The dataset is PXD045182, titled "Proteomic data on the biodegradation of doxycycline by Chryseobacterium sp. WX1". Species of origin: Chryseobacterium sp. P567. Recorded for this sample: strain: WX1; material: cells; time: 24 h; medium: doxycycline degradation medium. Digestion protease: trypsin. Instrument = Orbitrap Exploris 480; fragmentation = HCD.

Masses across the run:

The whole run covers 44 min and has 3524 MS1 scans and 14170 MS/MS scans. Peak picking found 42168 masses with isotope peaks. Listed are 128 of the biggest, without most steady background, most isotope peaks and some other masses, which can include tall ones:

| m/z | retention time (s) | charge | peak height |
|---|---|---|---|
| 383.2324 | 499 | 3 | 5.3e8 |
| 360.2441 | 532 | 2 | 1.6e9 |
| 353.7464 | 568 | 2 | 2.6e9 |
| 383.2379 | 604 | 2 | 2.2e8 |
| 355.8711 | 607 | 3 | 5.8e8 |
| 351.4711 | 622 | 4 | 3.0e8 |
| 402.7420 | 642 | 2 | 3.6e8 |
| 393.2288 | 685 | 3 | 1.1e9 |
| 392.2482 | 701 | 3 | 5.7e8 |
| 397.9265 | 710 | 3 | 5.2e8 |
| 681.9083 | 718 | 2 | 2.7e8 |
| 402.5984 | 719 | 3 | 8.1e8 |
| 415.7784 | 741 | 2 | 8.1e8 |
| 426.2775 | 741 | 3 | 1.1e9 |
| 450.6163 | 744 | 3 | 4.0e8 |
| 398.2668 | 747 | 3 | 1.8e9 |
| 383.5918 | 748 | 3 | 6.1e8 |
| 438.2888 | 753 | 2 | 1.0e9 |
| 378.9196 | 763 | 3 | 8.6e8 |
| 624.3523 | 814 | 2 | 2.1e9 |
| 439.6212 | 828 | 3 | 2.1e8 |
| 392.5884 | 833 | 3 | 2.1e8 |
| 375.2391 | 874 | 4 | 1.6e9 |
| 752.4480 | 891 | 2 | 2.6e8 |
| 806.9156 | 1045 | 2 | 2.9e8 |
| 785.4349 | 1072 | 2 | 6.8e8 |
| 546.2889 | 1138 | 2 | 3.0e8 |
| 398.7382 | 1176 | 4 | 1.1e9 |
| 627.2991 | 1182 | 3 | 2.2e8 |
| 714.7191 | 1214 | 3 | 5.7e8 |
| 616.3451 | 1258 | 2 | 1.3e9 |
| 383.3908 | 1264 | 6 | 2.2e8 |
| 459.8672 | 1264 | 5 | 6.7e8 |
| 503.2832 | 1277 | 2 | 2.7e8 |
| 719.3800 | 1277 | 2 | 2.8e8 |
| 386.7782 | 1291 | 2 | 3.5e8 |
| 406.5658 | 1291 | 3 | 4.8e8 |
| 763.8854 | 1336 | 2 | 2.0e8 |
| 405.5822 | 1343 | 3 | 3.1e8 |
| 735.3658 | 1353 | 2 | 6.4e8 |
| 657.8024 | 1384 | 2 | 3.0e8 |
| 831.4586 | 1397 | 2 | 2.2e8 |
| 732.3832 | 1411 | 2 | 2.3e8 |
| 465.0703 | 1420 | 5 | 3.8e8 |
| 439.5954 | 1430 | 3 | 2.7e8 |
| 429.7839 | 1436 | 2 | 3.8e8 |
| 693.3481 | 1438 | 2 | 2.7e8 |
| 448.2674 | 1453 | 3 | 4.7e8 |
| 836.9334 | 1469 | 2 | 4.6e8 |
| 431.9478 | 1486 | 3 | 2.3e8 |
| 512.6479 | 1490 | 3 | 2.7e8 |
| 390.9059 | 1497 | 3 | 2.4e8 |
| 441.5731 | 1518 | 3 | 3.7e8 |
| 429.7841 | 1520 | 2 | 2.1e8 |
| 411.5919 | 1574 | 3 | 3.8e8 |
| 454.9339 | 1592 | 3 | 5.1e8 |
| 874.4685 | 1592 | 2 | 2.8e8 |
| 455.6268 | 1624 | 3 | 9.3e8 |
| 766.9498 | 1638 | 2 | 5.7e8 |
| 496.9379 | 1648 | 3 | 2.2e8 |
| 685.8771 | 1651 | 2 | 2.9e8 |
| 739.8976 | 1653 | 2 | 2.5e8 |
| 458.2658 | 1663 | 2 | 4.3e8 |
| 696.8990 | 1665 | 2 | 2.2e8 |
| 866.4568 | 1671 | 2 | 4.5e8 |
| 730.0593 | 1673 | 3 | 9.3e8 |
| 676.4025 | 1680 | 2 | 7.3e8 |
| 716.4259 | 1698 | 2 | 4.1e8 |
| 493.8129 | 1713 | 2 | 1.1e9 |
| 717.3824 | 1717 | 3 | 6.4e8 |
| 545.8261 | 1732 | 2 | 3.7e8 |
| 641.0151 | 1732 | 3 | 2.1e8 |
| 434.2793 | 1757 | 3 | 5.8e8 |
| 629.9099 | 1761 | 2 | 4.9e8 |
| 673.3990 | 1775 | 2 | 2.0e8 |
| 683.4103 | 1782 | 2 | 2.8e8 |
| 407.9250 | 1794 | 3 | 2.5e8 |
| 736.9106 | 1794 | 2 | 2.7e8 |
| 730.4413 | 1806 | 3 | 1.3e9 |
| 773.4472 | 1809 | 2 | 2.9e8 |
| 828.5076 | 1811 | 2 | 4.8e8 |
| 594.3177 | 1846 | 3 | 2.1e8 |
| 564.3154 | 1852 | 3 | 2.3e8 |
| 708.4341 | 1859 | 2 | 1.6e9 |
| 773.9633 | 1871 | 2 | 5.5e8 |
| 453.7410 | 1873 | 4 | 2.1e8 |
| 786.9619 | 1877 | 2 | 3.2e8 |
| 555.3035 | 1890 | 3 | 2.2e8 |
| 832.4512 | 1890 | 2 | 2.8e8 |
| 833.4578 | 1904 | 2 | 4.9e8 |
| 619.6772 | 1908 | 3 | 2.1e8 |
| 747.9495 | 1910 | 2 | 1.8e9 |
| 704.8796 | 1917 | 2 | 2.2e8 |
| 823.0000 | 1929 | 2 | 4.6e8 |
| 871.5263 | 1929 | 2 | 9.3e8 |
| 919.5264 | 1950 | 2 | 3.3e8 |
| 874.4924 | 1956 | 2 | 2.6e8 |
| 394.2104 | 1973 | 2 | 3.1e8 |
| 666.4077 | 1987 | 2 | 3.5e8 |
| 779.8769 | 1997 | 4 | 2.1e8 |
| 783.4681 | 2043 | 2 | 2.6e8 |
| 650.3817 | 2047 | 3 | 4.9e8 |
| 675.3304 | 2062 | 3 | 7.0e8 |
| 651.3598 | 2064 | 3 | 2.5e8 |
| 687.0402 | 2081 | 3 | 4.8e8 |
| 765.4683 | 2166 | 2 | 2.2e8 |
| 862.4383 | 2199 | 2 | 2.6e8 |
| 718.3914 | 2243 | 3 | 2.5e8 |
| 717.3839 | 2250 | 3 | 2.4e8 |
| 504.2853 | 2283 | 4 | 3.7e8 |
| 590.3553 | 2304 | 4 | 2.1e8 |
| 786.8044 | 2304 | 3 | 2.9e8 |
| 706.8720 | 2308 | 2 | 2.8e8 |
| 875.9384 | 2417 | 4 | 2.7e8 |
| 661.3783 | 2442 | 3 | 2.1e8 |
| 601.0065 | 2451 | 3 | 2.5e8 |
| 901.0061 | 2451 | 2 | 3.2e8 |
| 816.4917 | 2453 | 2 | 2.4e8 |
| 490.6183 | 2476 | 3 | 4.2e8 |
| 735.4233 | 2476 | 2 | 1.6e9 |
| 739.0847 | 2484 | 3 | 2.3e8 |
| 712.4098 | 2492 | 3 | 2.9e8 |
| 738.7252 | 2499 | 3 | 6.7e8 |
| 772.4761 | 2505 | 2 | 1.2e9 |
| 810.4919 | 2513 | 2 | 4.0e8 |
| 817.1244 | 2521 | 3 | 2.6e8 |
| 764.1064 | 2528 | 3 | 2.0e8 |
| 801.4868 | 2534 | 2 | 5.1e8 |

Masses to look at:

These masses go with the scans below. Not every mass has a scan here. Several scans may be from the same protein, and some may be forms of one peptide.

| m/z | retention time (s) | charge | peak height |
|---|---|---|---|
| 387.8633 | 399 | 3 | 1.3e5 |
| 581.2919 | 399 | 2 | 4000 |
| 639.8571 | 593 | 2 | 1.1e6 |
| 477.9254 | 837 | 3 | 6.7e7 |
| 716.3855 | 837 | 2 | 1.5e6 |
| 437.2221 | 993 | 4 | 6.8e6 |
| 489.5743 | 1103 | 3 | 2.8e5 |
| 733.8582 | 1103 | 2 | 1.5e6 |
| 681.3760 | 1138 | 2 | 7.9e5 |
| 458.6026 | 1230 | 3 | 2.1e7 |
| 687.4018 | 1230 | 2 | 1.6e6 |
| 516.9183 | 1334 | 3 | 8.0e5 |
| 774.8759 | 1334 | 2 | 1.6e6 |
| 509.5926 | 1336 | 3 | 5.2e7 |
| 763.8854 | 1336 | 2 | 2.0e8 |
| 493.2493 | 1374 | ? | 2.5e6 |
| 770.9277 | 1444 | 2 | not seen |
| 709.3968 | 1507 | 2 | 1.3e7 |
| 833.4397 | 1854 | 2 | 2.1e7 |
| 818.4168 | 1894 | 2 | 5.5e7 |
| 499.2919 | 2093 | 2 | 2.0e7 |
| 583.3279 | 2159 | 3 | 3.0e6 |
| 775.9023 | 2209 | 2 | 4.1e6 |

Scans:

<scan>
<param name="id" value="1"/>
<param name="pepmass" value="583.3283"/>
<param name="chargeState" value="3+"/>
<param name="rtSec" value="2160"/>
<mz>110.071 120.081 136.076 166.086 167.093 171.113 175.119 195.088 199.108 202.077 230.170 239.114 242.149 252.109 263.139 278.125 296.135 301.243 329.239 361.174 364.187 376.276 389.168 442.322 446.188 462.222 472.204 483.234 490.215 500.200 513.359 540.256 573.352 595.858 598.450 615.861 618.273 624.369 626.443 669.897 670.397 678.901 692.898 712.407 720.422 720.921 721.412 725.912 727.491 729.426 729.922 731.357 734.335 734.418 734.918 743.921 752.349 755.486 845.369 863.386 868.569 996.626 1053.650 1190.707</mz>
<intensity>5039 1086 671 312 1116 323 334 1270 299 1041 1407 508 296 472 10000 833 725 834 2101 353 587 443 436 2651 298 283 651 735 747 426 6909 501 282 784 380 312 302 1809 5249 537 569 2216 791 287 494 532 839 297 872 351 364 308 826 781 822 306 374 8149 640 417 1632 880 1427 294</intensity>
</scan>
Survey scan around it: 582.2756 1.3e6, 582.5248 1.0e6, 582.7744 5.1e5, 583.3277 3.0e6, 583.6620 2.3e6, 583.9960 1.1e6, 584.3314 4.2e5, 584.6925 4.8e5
What it could be:
* [TMT6plex]-VIALELQGHGHTPF - 0.99
From: Alpha/beta hydrolase (EU348_21040, A0A411DT76, Chryseobacterium indologenes)
Assigned peaks:
immonium H	110.07
immonium F	120.08
y1	166.09
GH-CO internal	167.09
TP-CO internal	171.11
GH internal	195.09
TP internal	199.11
intact tag	230.17
HT internal	239.11
LQ internal	242.15
GHG internal	252.11
y2	263.14
GHT-H2O internal	278.13
GHT internal	296.14
a1	301.24
b1	329.24
y3	364.19
GHGH internal	389.17
b2	442.32
y4-H2O	483.23
b3	513.36
y5-H2O	540.26
b9++	595.86
a4	598.45
b10-NH3++	615.86
b10++	624.37
b4	626.44
b11++	692.90
a5	727.49
y7-H2O	734.34
b12-H2O++	734.42
b12-H2O++ isotope	734.92
y7	752.35
b5	755.49
y8-NH3	863.39
b6	868.57
b7	996.63
b8	1053.65
b9	1190.71

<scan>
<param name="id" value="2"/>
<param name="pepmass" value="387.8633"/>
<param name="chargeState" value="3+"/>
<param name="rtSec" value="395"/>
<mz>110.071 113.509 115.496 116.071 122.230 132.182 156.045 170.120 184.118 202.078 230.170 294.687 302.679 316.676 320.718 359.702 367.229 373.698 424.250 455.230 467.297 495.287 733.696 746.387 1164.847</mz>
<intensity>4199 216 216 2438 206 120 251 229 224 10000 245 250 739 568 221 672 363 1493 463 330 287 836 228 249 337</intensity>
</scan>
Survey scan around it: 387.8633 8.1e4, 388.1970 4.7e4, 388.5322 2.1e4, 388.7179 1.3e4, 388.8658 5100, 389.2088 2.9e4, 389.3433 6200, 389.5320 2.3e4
What it could be:
* [TMT6plex]-HGAHNYHP - 0.99
From: ornithine aminotransferase (rocD, A0AAD0YWK2, Chryseobacterium indologenes)
Assigned peaks:
immonium H	110.07
y1	116.07
b1++	184.12
intact tag	230.17
b4++	316.68
b1	367.23
b5++	373.70
b2	424.25
b6++	455.23
a3	467.30
b3	495.29
b5	746.39

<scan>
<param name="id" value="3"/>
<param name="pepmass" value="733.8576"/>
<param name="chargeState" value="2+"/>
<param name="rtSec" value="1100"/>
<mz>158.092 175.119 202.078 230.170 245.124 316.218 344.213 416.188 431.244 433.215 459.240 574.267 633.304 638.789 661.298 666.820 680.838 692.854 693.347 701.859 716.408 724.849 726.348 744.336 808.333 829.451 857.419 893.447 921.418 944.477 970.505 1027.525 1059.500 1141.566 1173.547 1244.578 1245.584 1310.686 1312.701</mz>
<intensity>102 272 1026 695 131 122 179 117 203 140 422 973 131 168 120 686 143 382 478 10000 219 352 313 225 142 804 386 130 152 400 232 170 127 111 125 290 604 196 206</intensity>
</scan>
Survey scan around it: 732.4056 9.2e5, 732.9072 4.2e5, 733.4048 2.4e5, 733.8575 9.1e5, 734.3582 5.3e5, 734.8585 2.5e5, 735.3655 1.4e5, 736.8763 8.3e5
What it could be:
* [TMT6plex]-NDDSM[Oxidation]LLGNSR - 0.98
From: Type VI secretion system baseplate subunit TssG (EU348_11200, A0A411DN49, Chryseobacterium indologenes)
Assigned peaks:
y1-NH3	158.09
y1	175.12
intact tag	230.17
y2-NH3	245.12
a1	316.22
b1	344.21
y4-NH3	416.19
a2	431.24
y4	433.22
b2	459.24
b3	574.27
a4	633.30
b4	661.30
precursor-CH4SO++	701.86
precursor-H2O++	724.85
b5-CH4SO	744.34
b5	808.33
y8-CH4SO	829.45
b6-CH4SO	857.42
y8	893.45
b6	921.42
y9-CH4SO	944.48
b7-CH4SO	970.51
b8-CH4SO	1027.53
y10-CH4SO	1059.50
b9-CH4SO	1141.57

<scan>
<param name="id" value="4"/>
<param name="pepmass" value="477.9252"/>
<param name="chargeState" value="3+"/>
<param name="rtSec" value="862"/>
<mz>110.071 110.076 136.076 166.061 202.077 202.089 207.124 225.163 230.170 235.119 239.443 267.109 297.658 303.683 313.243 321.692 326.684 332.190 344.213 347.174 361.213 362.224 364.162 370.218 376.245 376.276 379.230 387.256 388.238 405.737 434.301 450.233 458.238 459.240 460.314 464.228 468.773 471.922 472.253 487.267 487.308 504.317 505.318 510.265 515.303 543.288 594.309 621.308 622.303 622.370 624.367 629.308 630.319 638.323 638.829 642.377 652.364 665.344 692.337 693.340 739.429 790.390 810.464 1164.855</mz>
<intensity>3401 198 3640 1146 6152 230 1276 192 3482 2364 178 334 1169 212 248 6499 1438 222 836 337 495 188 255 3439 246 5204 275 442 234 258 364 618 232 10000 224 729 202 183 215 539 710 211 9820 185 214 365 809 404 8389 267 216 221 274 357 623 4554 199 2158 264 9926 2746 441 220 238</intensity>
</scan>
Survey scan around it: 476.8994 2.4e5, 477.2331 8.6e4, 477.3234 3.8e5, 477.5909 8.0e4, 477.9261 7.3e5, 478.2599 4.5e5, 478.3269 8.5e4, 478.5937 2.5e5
What it could be:
* [TMT6plex]-NDYAPHEK[TMT6plex] - 0.99
From: Damage-inducible protein DinB (EU348_19345, A0A411DS84, Chryseobacterium indologenes)
Assigned peaks:
immonium H	110.07
immonium Y	136.08
PH-CO internal	207.12
intact tag	230.17
PH internal	235.12
HE internal	267.11
y3++	321.69
b1	344.21
y4-H2O++	361.21
PHE internal	364.16
y4++	370.22
y1	376.28
y5++	405.74
b2	459.24
b6++	464.23
precursor-H2O+++	471.92
precursor-NH3+++	472.25
y6++	487.27
y2-H2O	487.31
y2	505.32
a3	594.31
b3	622.30
y3-H2O	624.37
y3	642.38
a4	665.34
b4	693.34
y4	739.43
b5	790.39
y5	810.46

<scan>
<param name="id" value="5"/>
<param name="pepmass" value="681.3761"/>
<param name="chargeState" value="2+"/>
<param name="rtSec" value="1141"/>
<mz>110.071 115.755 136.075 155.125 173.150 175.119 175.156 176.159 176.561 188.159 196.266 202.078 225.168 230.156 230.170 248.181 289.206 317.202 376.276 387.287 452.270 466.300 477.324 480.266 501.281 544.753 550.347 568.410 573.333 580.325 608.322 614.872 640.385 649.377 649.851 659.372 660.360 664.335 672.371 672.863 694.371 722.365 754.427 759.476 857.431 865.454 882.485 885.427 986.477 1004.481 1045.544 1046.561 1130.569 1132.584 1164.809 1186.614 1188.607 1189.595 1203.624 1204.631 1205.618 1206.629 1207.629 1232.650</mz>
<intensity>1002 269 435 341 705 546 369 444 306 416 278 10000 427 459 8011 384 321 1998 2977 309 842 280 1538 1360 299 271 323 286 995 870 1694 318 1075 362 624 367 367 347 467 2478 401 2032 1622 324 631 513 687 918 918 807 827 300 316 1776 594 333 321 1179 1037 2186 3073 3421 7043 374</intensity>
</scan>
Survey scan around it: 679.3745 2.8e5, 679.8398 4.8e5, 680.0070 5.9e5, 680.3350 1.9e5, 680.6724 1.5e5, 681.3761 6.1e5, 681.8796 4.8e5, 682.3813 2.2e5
What it could be:
* [TMT6plex]-SYQNYTK[TMT6plex] - 0.99
From: TonB-dependent receptor (EU348_06490, A0A411DKF5, Chryseobacterium indologenes)
Assigned peaks:
immonium Y	136.08
intact tag	230.17
a1	289.21
b1	317.20
y1	376.28
a2	452.27
y2	477.32
b2	480.27
a3	580.33
b3	608.32
y3	640.39
precursor-H2O++	672.37
precursor-NH3++	672.86
a4	694.37
b4	722.37
y4	754.43
a5	857.43
y5-NH3	865.45
y5	882.49
b5	885.43
b6	986.48
y6	1045.54

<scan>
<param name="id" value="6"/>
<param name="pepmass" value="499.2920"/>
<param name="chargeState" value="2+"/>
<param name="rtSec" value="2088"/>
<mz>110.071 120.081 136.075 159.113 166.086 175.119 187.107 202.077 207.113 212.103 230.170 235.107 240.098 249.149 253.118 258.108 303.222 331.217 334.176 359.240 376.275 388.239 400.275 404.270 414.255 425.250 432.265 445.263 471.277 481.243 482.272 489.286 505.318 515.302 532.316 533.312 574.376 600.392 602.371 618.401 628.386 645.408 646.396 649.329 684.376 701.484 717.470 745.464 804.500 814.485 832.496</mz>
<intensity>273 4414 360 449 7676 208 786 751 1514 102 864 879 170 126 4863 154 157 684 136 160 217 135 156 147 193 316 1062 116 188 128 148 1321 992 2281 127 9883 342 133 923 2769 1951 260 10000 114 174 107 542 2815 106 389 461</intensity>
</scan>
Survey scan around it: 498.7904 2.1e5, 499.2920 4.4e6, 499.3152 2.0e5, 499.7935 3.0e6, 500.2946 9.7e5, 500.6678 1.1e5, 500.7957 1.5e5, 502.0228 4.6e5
What it could be:
* [TMT6plex]-TTTIVSF - 0.99
From: ornithine aminotransferase (rocD, A0AAD0YWK2, Chryseobacterium indologenes)
Assigned peaks:
immonium F	120.08
VS-CO internal	159.11
y1	166.09
VS internal	187.11
intact tag	230.17
y2-H2O	235.11
y2	253.12
a1	303.22
b1	331.22
y3-H2O	334.18
a2	404.27
b2-H2O	414.26
b2	432.27
a3	505.32
b3-H2O	515.30
b3	533.31
a4	618.40
b4-H2O	628.39
b4	646.40
a5	717.47
b5	745.46
a6	804.50
b6-H2O	814.49
b6	832.50

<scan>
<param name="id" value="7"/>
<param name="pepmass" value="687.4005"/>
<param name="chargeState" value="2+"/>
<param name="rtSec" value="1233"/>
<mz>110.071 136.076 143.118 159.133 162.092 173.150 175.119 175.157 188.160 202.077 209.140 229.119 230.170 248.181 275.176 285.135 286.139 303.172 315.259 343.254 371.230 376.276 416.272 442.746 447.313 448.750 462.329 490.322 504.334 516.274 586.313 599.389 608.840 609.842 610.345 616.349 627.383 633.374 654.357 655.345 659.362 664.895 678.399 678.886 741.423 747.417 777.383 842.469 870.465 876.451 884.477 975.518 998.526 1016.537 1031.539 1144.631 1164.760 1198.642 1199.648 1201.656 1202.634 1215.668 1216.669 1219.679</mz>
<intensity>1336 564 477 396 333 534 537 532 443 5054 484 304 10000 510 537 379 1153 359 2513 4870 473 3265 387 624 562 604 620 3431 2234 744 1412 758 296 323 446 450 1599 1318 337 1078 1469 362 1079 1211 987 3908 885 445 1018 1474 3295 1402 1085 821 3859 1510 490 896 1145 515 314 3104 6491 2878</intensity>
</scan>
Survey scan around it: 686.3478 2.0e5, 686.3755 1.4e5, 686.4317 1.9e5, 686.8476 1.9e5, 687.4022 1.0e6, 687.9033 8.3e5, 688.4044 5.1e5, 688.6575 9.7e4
What it could be:
* [TMT6plex]-LFHNEQK[TMT6plex] - 0.85
From: Mechanosensitive ion channel (EU348_03735, A0A411DIW5, Chryseobacterium indologenes)
Assigned peaks:
immonium H	110.07
intact tag	230.17
FH internal	285.14
a1	315.26
b1	343.25
y1	376.28
y5++	442.75
a2	462.33
b2	490.32
y2	504.33
y6++	516.27
a3	599.39
y3-NH3	616.35
b3	627.38
y3	633.37
precursor-H2O++	678.40
precursor-NH3++	678.89
b4	741.42
y4	747.42
a5	842.47
b5	870.47
y5	884.48
b6	998.53
y6	1031.54

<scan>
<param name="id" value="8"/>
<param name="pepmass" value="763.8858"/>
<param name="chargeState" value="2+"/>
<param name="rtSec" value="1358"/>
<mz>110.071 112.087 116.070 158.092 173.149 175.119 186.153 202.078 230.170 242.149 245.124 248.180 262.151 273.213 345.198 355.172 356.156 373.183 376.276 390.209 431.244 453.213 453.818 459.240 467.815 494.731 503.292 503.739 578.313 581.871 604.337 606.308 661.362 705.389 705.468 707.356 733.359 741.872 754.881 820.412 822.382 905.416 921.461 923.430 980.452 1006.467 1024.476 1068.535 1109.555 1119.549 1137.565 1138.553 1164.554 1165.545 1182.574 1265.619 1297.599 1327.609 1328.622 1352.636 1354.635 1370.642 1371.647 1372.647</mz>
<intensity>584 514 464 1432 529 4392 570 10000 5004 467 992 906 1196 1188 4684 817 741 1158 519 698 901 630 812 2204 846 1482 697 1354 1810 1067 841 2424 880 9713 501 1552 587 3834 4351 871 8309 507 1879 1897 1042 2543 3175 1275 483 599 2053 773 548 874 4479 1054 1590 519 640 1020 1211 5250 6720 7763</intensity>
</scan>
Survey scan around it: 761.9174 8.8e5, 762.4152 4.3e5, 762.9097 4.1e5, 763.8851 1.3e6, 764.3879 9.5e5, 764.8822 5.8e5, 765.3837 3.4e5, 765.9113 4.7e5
What it could be:
* [TMT6plex]-DNFTDTTLQSR - 0.99
From: TonB-dependent receptor (EG352_20275, A0AAD0Z3Y7, Chryseobacterium indologenes)
Assigned peaks:
immonium R-NH3	112.09
y1-NH3	158.09
y1	175.12
intact tag	230.17
LQ internal	242.15
y2-NH3	245.12
y2	262.15
b1	345.20
y3-NH3	373.18
y3	390.21
a2	431.24
b2	459.24
y4	503.29
a3	578.31
y5	604.34
b3	606.31
y6	705.39
b4	707.36
precursor-H2O++	754.88
y7	820.41
b5	822.38
b6-H2O	905.42
y8	921.46
b6	923.43
b7-H2O	1006.47
b7	1024.48
y9	1068.54
b8-H2O	1119.55
b8	1137.57
y10-H2O	1164.55
y10-NH3	1165.55
y10	1182.57
b9	1265.62

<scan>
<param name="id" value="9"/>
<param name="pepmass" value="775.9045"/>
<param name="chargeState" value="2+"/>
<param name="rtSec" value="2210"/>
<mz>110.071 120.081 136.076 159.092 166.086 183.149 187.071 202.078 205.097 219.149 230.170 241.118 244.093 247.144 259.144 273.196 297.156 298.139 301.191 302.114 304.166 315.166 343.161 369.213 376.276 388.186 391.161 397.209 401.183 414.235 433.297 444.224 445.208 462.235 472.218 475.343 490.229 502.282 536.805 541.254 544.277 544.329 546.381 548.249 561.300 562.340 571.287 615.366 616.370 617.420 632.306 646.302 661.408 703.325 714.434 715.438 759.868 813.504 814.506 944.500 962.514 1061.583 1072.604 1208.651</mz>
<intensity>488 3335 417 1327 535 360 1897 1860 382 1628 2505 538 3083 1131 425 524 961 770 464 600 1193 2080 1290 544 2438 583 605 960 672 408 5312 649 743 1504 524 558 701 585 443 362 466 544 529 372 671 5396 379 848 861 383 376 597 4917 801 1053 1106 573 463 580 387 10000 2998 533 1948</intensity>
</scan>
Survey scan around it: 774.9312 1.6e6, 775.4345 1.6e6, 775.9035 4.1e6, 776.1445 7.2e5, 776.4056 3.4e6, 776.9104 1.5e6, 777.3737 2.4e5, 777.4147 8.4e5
What it could be:
* GEGVFVWDVEGK[TMT6plex] - 0.99
From: ornithine aminotransferase (rocD, A0AAD0YWK2, Chryseobacterium indologenes)
Assigned peaks:
immonium F	120.08
immonium W	159.09
b2	187.07
VF-CO internal	219.15
intact tag	230.17
b3	244.09
VF internal	247.14
WD internal	302.11
GVF internal	304.17
a4	315.17
b4	343.16
y1	376.28
VWD internal	401.18
y2	433.30
a5	462.24
b5-H2O	472.22
b5	490.23
y3-H2O	544.33
FVWD internal	548.25
y3	562.34
b6-H2O	571.29
y4	661.41
y6-H2O	944.50
y6	962.51
y7	1061.58
y8	1208.65

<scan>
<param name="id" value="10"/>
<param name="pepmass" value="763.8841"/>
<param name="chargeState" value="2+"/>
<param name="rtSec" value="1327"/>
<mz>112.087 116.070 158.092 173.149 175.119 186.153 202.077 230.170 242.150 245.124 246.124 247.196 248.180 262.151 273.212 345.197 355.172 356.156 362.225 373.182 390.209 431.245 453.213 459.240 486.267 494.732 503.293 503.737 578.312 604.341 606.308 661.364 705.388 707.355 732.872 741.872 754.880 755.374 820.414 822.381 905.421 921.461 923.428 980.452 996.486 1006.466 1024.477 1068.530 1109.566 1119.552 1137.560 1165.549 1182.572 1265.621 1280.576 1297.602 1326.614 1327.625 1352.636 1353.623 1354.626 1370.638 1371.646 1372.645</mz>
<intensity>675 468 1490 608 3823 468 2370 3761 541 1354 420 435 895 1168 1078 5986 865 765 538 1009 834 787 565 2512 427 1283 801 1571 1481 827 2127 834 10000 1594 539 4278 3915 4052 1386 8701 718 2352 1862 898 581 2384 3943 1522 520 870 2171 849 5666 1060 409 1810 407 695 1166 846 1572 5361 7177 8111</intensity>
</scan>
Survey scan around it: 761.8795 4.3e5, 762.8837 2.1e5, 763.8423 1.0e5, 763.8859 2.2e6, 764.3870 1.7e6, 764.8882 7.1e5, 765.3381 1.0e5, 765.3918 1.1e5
The same precursor as scan 8. Recurring here: scan 8's y3, y4, y5, y6, y7, y8, y9 and y10.
What it could be:
* [TMT6plex]-DNFTDTTLQSR - 0.99
From: TonB-dependent receptor (EG352_20275, A0AAD0Z3Y7, Chryseobacterium indologenes)
Assigned peaks:
immonium R-NH3	112.09
y1-NH3	158.09
y1	175.12
intact tag	230.17
LQ internal	242.15
y2-NH3	245.12
y2	262.15
b1	345.20
y3-NH3	373.18
y3	390.21
a2	431.25
b2	459.24
y4-NH3	486.27
y4	503.29
a3	578.31
y5	604.34
b3	606.31
y6	705.39
b4	707.36
precursor-H2O++	754.88
precursor-NH3++	755.37
y7	820.41
b5	822.38
b6-H2O	905.42
y8	921.46
b6	923.43
a7	996.49
b7-H2O	1006.47
b7	1024.48
y9	1068.53
a8	1109.57
b8-H2O	1119.55
b8	1137.56
y10-NH3	1165.55
y10	1182.57
b9	1265.62

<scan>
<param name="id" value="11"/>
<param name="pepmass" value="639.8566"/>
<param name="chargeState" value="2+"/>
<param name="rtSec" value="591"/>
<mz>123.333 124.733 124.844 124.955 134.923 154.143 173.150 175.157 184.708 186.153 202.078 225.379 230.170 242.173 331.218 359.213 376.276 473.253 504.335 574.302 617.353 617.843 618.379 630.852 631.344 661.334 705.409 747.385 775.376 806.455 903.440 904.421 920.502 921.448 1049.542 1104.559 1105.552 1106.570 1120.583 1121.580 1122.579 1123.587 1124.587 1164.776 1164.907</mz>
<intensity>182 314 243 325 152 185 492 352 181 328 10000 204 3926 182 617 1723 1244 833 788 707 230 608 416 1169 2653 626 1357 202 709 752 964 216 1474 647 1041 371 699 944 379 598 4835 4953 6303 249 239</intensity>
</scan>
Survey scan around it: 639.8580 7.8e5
What it could be:
* [TMT6plex]-ENTSNQK[TMT6plex] - 0.99
From: Serine protease (EU348_13895, A0A411DPC0, Chryseobacterium indologenes)
Assigned peaks:
intact tag	230.17
a1	331.22
b1	359.21
y1	376.28
b2	473.25
y2	504.34
b3	574.30
y3	618.38
precursor-H2O++	630.85
precursor-NH3++	631.34
b4	661.33
y4	705.41
a5	747.39
b5	775.38
y5	806.46
b6	903.44
y6	920.50

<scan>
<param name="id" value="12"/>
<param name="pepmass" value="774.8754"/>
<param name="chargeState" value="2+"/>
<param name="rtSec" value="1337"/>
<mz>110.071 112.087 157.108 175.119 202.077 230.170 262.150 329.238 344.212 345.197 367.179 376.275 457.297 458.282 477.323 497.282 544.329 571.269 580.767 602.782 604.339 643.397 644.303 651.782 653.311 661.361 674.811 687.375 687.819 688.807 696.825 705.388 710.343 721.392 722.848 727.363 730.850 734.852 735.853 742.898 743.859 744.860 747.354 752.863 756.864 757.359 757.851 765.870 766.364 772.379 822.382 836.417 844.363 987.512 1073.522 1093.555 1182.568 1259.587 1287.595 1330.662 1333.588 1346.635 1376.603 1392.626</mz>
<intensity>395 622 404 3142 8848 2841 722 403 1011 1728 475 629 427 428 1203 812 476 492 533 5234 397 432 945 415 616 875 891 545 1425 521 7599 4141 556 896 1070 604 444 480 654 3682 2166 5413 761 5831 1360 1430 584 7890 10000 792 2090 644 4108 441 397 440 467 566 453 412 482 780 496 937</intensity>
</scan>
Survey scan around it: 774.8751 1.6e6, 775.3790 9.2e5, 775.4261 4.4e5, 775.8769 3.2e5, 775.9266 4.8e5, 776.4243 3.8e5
Against scan 8, the neutral mass is about 21.98 Da heavier. Shared peaks include that scan's y1, y2, y5, y6 and y10. Moved by the same mass: that scan's b1 to 367.18, b5 to 844.36, b9 to 1287.60.
What it could be:
* [TMT6plex]-DNFTDTTLQSR + a sodium ion in place of a proton (+21.982 Da) (site open) - 0.90
From: TonB-dependent receptor (EG352_20275, A0AAD0Z3Y7, Chryseobacterium indologenes)
Assigned peaks:
immonium R-NH3	112.09
y1-H2O	157.11
y1	175.12
intact tag	230.17
y2	262.15
b1	367.18
y5	604.34
y6-H2O	687.38
y6	705.39
precursor-H2O++	765.87
precursor-NH3++	766.36
b5	844.36
y10	1182.57
b9	1287.60

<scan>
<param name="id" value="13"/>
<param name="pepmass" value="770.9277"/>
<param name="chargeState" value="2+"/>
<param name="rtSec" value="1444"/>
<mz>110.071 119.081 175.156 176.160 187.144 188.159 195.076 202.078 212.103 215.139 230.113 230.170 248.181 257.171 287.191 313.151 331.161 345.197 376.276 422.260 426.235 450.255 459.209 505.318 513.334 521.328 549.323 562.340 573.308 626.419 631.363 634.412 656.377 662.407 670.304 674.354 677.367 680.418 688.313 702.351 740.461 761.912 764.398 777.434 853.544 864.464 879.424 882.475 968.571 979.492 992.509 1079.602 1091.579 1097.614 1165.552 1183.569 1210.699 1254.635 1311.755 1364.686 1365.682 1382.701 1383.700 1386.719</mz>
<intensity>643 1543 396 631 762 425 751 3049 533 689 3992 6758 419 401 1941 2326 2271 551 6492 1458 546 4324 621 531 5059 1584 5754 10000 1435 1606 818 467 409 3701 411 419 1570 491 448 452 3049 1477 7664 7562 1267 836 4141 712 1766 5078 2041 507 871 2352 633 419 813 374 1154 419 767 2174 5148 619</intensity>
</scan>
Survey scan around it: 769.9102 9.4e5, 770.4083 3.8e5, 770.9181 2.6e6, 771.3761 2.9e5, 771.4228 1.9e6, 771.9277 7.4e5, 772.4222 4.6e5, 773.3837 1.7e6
What it could be:
* TQTIEDINLHK[TMT6plex] - 0.99
From: TonB-dependent receptor (EU348_06490, A0A411DKF5, Chryseobacterium indologenes)
Assigned peaks:
immonium H	110.07
b2-H2O	212.10
b2	230.11
intact tag	230.17
b3-H2O	313.15
b3	331.16
y1	376.28
b4-H2O	426.24
TIED internal	459.21
y2	513.33
y3	626.42
y9++	656.38
b6-H2O	670.30
b6	688.31
y4	740.46
y5	853.54
y6	968.57
y7-H2O	1079.60
y7	1097.61
y8	1210.70
y9	1311.76

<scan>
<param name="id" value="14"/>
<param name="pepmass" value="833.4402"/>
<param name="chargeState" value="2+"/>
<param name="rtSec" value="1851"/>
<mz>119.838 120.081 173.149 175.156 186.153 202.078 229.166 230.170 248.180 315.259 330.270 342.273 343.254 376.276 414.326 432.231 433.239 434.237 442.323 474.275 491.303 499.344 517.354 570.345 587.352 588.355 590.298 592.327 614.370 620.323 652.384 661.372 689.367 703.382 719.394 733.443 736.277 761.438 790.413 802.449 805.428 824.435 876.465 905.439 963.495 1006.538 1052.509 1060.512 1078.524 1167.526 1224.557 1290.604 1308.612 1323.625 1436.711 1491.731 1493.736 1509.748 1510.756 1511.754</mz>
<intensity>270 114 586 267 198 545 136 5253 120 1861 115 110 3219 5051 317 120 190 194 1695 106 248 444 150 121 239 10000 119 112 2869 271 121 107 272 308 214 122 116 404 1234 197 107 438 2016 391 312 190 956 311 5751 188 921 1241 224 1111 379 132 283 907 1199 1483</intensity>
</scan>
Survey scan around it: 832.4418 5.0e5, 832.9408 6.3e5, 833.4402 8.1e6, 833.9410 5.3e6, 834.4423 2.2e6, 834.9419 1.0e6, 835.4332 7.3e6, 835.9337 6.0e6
What it could be:
* [TMT6plex]-IVGDFDSDPN[Deamidated]K[TMT6plex] - 0.99
From: TonB-dependent receptor (EG352_20275, A0AAD0Z3Y7, Chryseobacterium indologenes)
Assigned peaks:
immonium F	120.08
intact tag	230.17
a1	315.26
b1	343.25
y1	376.28
a2	414.33
b2	442.32
y2-NH3	474.28
y2	491.30
b3	499.34
y3-H2O	570.35
y3	588.36
b4	614.37
y4	703.38
a5	733.44
b5	761.44
y5	790.41
precursor-H2O++	824.44
b6	876.47
y6	905.44
b7	963.50
y7	1052.51
b8-H2O	1060.51
b8	1078.52
y8	1167.53
y9	1224.56
b10	1290.60
y10	1323.63

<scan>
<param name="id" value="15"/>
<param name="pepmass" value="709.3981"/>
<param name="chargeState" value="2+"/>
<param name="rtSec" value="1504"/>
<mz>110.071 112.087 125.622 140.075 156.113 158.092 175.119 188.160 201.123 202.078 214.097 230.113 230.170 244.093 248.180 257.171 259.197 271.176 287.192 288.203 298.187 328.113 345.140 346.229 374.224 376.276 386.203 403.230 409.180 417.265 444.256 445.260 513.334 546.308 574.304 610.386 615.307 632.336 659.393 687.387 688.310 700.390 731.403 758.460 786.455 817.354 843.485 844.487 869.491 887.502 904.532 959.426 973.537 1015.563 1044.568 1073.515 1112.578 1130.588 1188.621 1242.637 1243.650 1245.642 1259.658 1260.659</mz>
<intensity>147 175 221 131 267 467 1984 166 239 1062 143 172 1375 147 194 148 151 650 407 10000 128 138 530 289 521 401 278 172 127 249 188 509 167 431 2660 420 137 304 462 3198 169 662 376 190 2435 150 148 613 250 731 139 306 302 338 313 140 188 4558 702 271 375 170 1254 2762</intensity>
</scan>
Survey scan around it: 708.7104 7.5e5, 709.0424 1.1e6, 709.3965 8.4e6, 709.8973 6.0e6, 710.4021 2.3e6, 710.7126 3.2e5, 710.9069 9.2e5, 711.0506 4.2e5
What it could be:
* [TMT6plex]-GSAEIVTQDLR - 0.99
From: HlyD family efflux transporter periplasmic adaptor subunit (EU348_20230, A0A411DSM0, Chryseobacterium indologenes)
Assigned peaks:
immonium R-NH3	112.09
y1-NH3	158.09
y1	175.12
VT internal	201.12
TQ internal	230.11
intact tag	230.17
QD internal	244.09
a1	259.20
y2-NH3	271.18
b1	287.19
y2	288.20
TQD internal	345.14
a2	346.23
b2	374.22
y3-NH3	386.20
y3	403.23
a3	417.27
b3	445.26
a4	546.31
b4	574.30
y5-NH3	615.31
y5	632.34
a5	659.39
b5	687.39
precursor-H2O++	700.39
y6	731.40
a6	758.46
b6	786.46
y7	844.49
b7-H2O	869.49
b7	887.50
y8	973.54
b8	1015.56
y9	1044.57
b9-H2O	1112.58
b9	1130.59

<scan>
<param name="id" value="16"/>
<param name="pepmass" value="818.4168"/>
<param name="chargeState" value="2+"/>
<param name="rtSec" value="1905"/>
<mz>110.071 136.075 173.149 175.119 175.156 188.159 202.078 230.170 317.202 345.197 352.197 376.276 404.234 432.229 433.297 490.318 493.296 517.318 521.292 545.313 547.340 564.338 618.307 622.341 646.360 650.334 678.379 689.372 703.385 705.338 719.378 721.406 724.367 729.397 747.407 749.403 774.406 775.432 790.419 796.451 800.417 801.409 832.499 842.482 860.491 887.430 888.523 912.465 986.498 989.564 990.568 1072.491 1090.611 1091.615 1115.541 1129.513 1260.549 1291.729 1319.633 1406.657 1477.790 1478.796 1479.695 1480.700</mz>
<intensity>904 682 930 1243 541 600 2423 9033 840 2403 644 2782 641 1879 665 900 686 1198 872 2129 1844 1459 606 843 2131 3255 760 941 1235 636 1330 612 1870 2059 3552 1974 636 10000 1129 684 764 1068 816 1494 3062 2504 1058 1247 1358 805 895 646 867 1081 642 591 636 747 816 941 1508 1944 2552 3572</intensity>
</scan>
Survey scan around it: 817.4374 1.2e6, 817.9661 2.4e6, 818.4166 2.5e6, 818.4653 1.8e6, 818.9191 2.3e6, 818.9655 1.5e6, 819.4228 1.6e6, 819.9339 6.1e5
What it could be:
* [TMT6plex]-SGFEVYC[Carbamidomethyl]GMK[TMT6plex] - 0.99
From: a variant or close relative of TonB-dependent receptor (EG352_20275, A0AAD0Z3Y7, Chryseobacterium indologenes)
Assigned peaks:
immonium Y	136.08
intact tag	230.17
b1	317.20
y1	376.28
a3	493.30
b3	521.29
y3	564.34
a4	622.34
b4	650.33
a5	721.41
y4	724.37
b5	749.40
y5	887.43
b6	912.47
y6	986.50
b7	1072.49
y7	1115.54
b8	1129.51
b9	1260.55
y9	1319.63

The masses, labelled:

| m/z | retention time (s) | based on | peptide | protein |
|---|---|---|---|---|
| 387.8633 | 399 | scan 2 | [TMT6plex]-HGAHNYHP | rocD |
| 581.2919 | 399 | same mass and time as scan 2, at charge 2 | [TMT6plex]-HGAHNYHP | rocD |
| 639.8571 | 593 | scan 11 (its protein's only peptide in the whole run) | [TMT6plex]-ENTSNQK[TMT6plex] | Serine protease (A0A411DPC0) (rests on one peptide) |
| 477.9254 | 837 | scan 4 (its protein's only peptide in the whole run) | [TMT6plex]-NDYAPHEK[TMT6plex] | Damage-inducible protein DinB (A0A411DS84) (rests on one peptide) |
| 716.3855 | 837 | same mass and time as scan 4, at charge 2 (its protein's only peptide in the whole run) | [TMT6plex]-NDYAPHEK[TMT6plex] | Damage-inducible protein DinB (A0A411DS84) (rests on one peptide) |
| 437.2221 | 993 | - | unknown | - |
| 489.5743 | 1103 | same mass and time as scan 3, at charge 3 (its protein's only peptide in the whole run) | [TMT6plex]-NDDSM[Oxidation]LLGNSR | Type VI secretion system baseplate subunit TssG (A0A411DN49) (rests on one peptide) |
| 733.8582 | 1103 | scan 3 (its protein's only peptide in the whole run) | [TMT6plex]-NDDSM[Oxidation]LLGNSR | Type VI secretion system baseplate subunit TssG (A0A411DN49) (rests on one peptide) |
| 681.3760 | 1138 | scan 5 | [TMT6plex]-SYQNYTK[TMT6plex] | TonB-dependent receptor (A0A411DKF5) |
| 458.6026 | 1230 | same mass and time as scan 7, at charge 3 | [TMT6plex]-LFHNEQK[TMT6plex] | Mechanosensitive ion channel (A0A411DIW5) |
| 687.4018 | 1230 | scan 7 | [TMT6plex]-LFHNEQK[TMT6plex] | Mechanosensitive ion channel (A0A411DIW5) |
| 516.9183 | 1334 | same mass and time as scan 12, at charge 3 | [TMT6plex]-DNFTDTTLQSR with a sodium ion in place of a proton (+21.982 Da); the site is not settled | TonB-dependent receptor (A0AAD0Z3Y7) |
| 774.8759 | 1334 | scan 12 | [TMT6plex]-DNFTDTTLQSR plus a sodium ion in place of a proton (+21.982 Da), site not determined | TonB-dependent receptor (A0AAD0Z3Y7) |
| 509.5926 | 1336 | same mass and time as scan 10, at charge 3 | [TMT6plex]-DNFTDTTLQSR | TonB-dependent receptor (A0AAD0Z3Y7) |
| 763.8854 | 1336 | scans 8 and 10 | [TMT6plex]-DNFTDTTLQSR | TonB-dependent receptor (A0AAD0Z3Y7) |
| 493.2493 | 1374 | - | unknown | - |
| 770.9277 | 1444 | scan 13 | TQTIEDINLHK[TMT6plex] | TonB-dependent receptor (A0A411DKF5) |
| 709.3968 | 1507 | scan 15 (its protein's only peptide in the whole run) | [TMT6plex]-GSAEIVTQDLR | HlyD family efflux transporter periplasmic adaptor subunit (A0A411DSM0) (rests on one peptide) |
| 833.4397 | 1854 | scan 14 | [TMT6plex]-IVGDFDSDPN[Deamidated]K[TMT6plex] | TonB-dependent receptor (A0AAD0Z3Y7) |
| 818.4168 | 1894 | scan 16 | [TMT6plex]-SGFEVYC[Carbamidomethyl]GMK[TMT6plex] | a variant or close relative of TonB-dependent receptor (A0AAD0Z3Y7) |
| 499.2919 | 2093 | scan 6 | [TMT6plex]-TTTIVSF | rocD |
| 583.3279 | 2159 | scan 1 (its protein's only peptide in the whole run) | [TMT6plex]-VIALELQGHGHTPF | Alpha/beta hydrolase (A0A411DT76) (rests on one peptide) |
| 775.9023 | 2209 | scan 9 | GEGVFVWDVEGK[TMT6plex] | rocD |

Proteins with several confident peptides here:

- Scans 2, 6 and 9: 3 peptides of ornithine aminotransferase (rocD, A0AAD0YWK2, Chryseobacterium indologenes). These scans cover residues 20-27, 35-46 and 151-157 of its 416 residues.
- Scans 5 and 13: 2 peptides of TonB-dependent receptor (EU348_06490, A0A411DKF5, Chryseobacterium indologenes). These scans cover residues 31-41 and 308-314 of its 745 residues.
- Scans 8, 10, 12, 14 and 16: 3 peptides of TonB-dependent receptor (EG352_20275, A0AAD0Z3Y7, Chryseobacterium indologenes) or of its close relatives.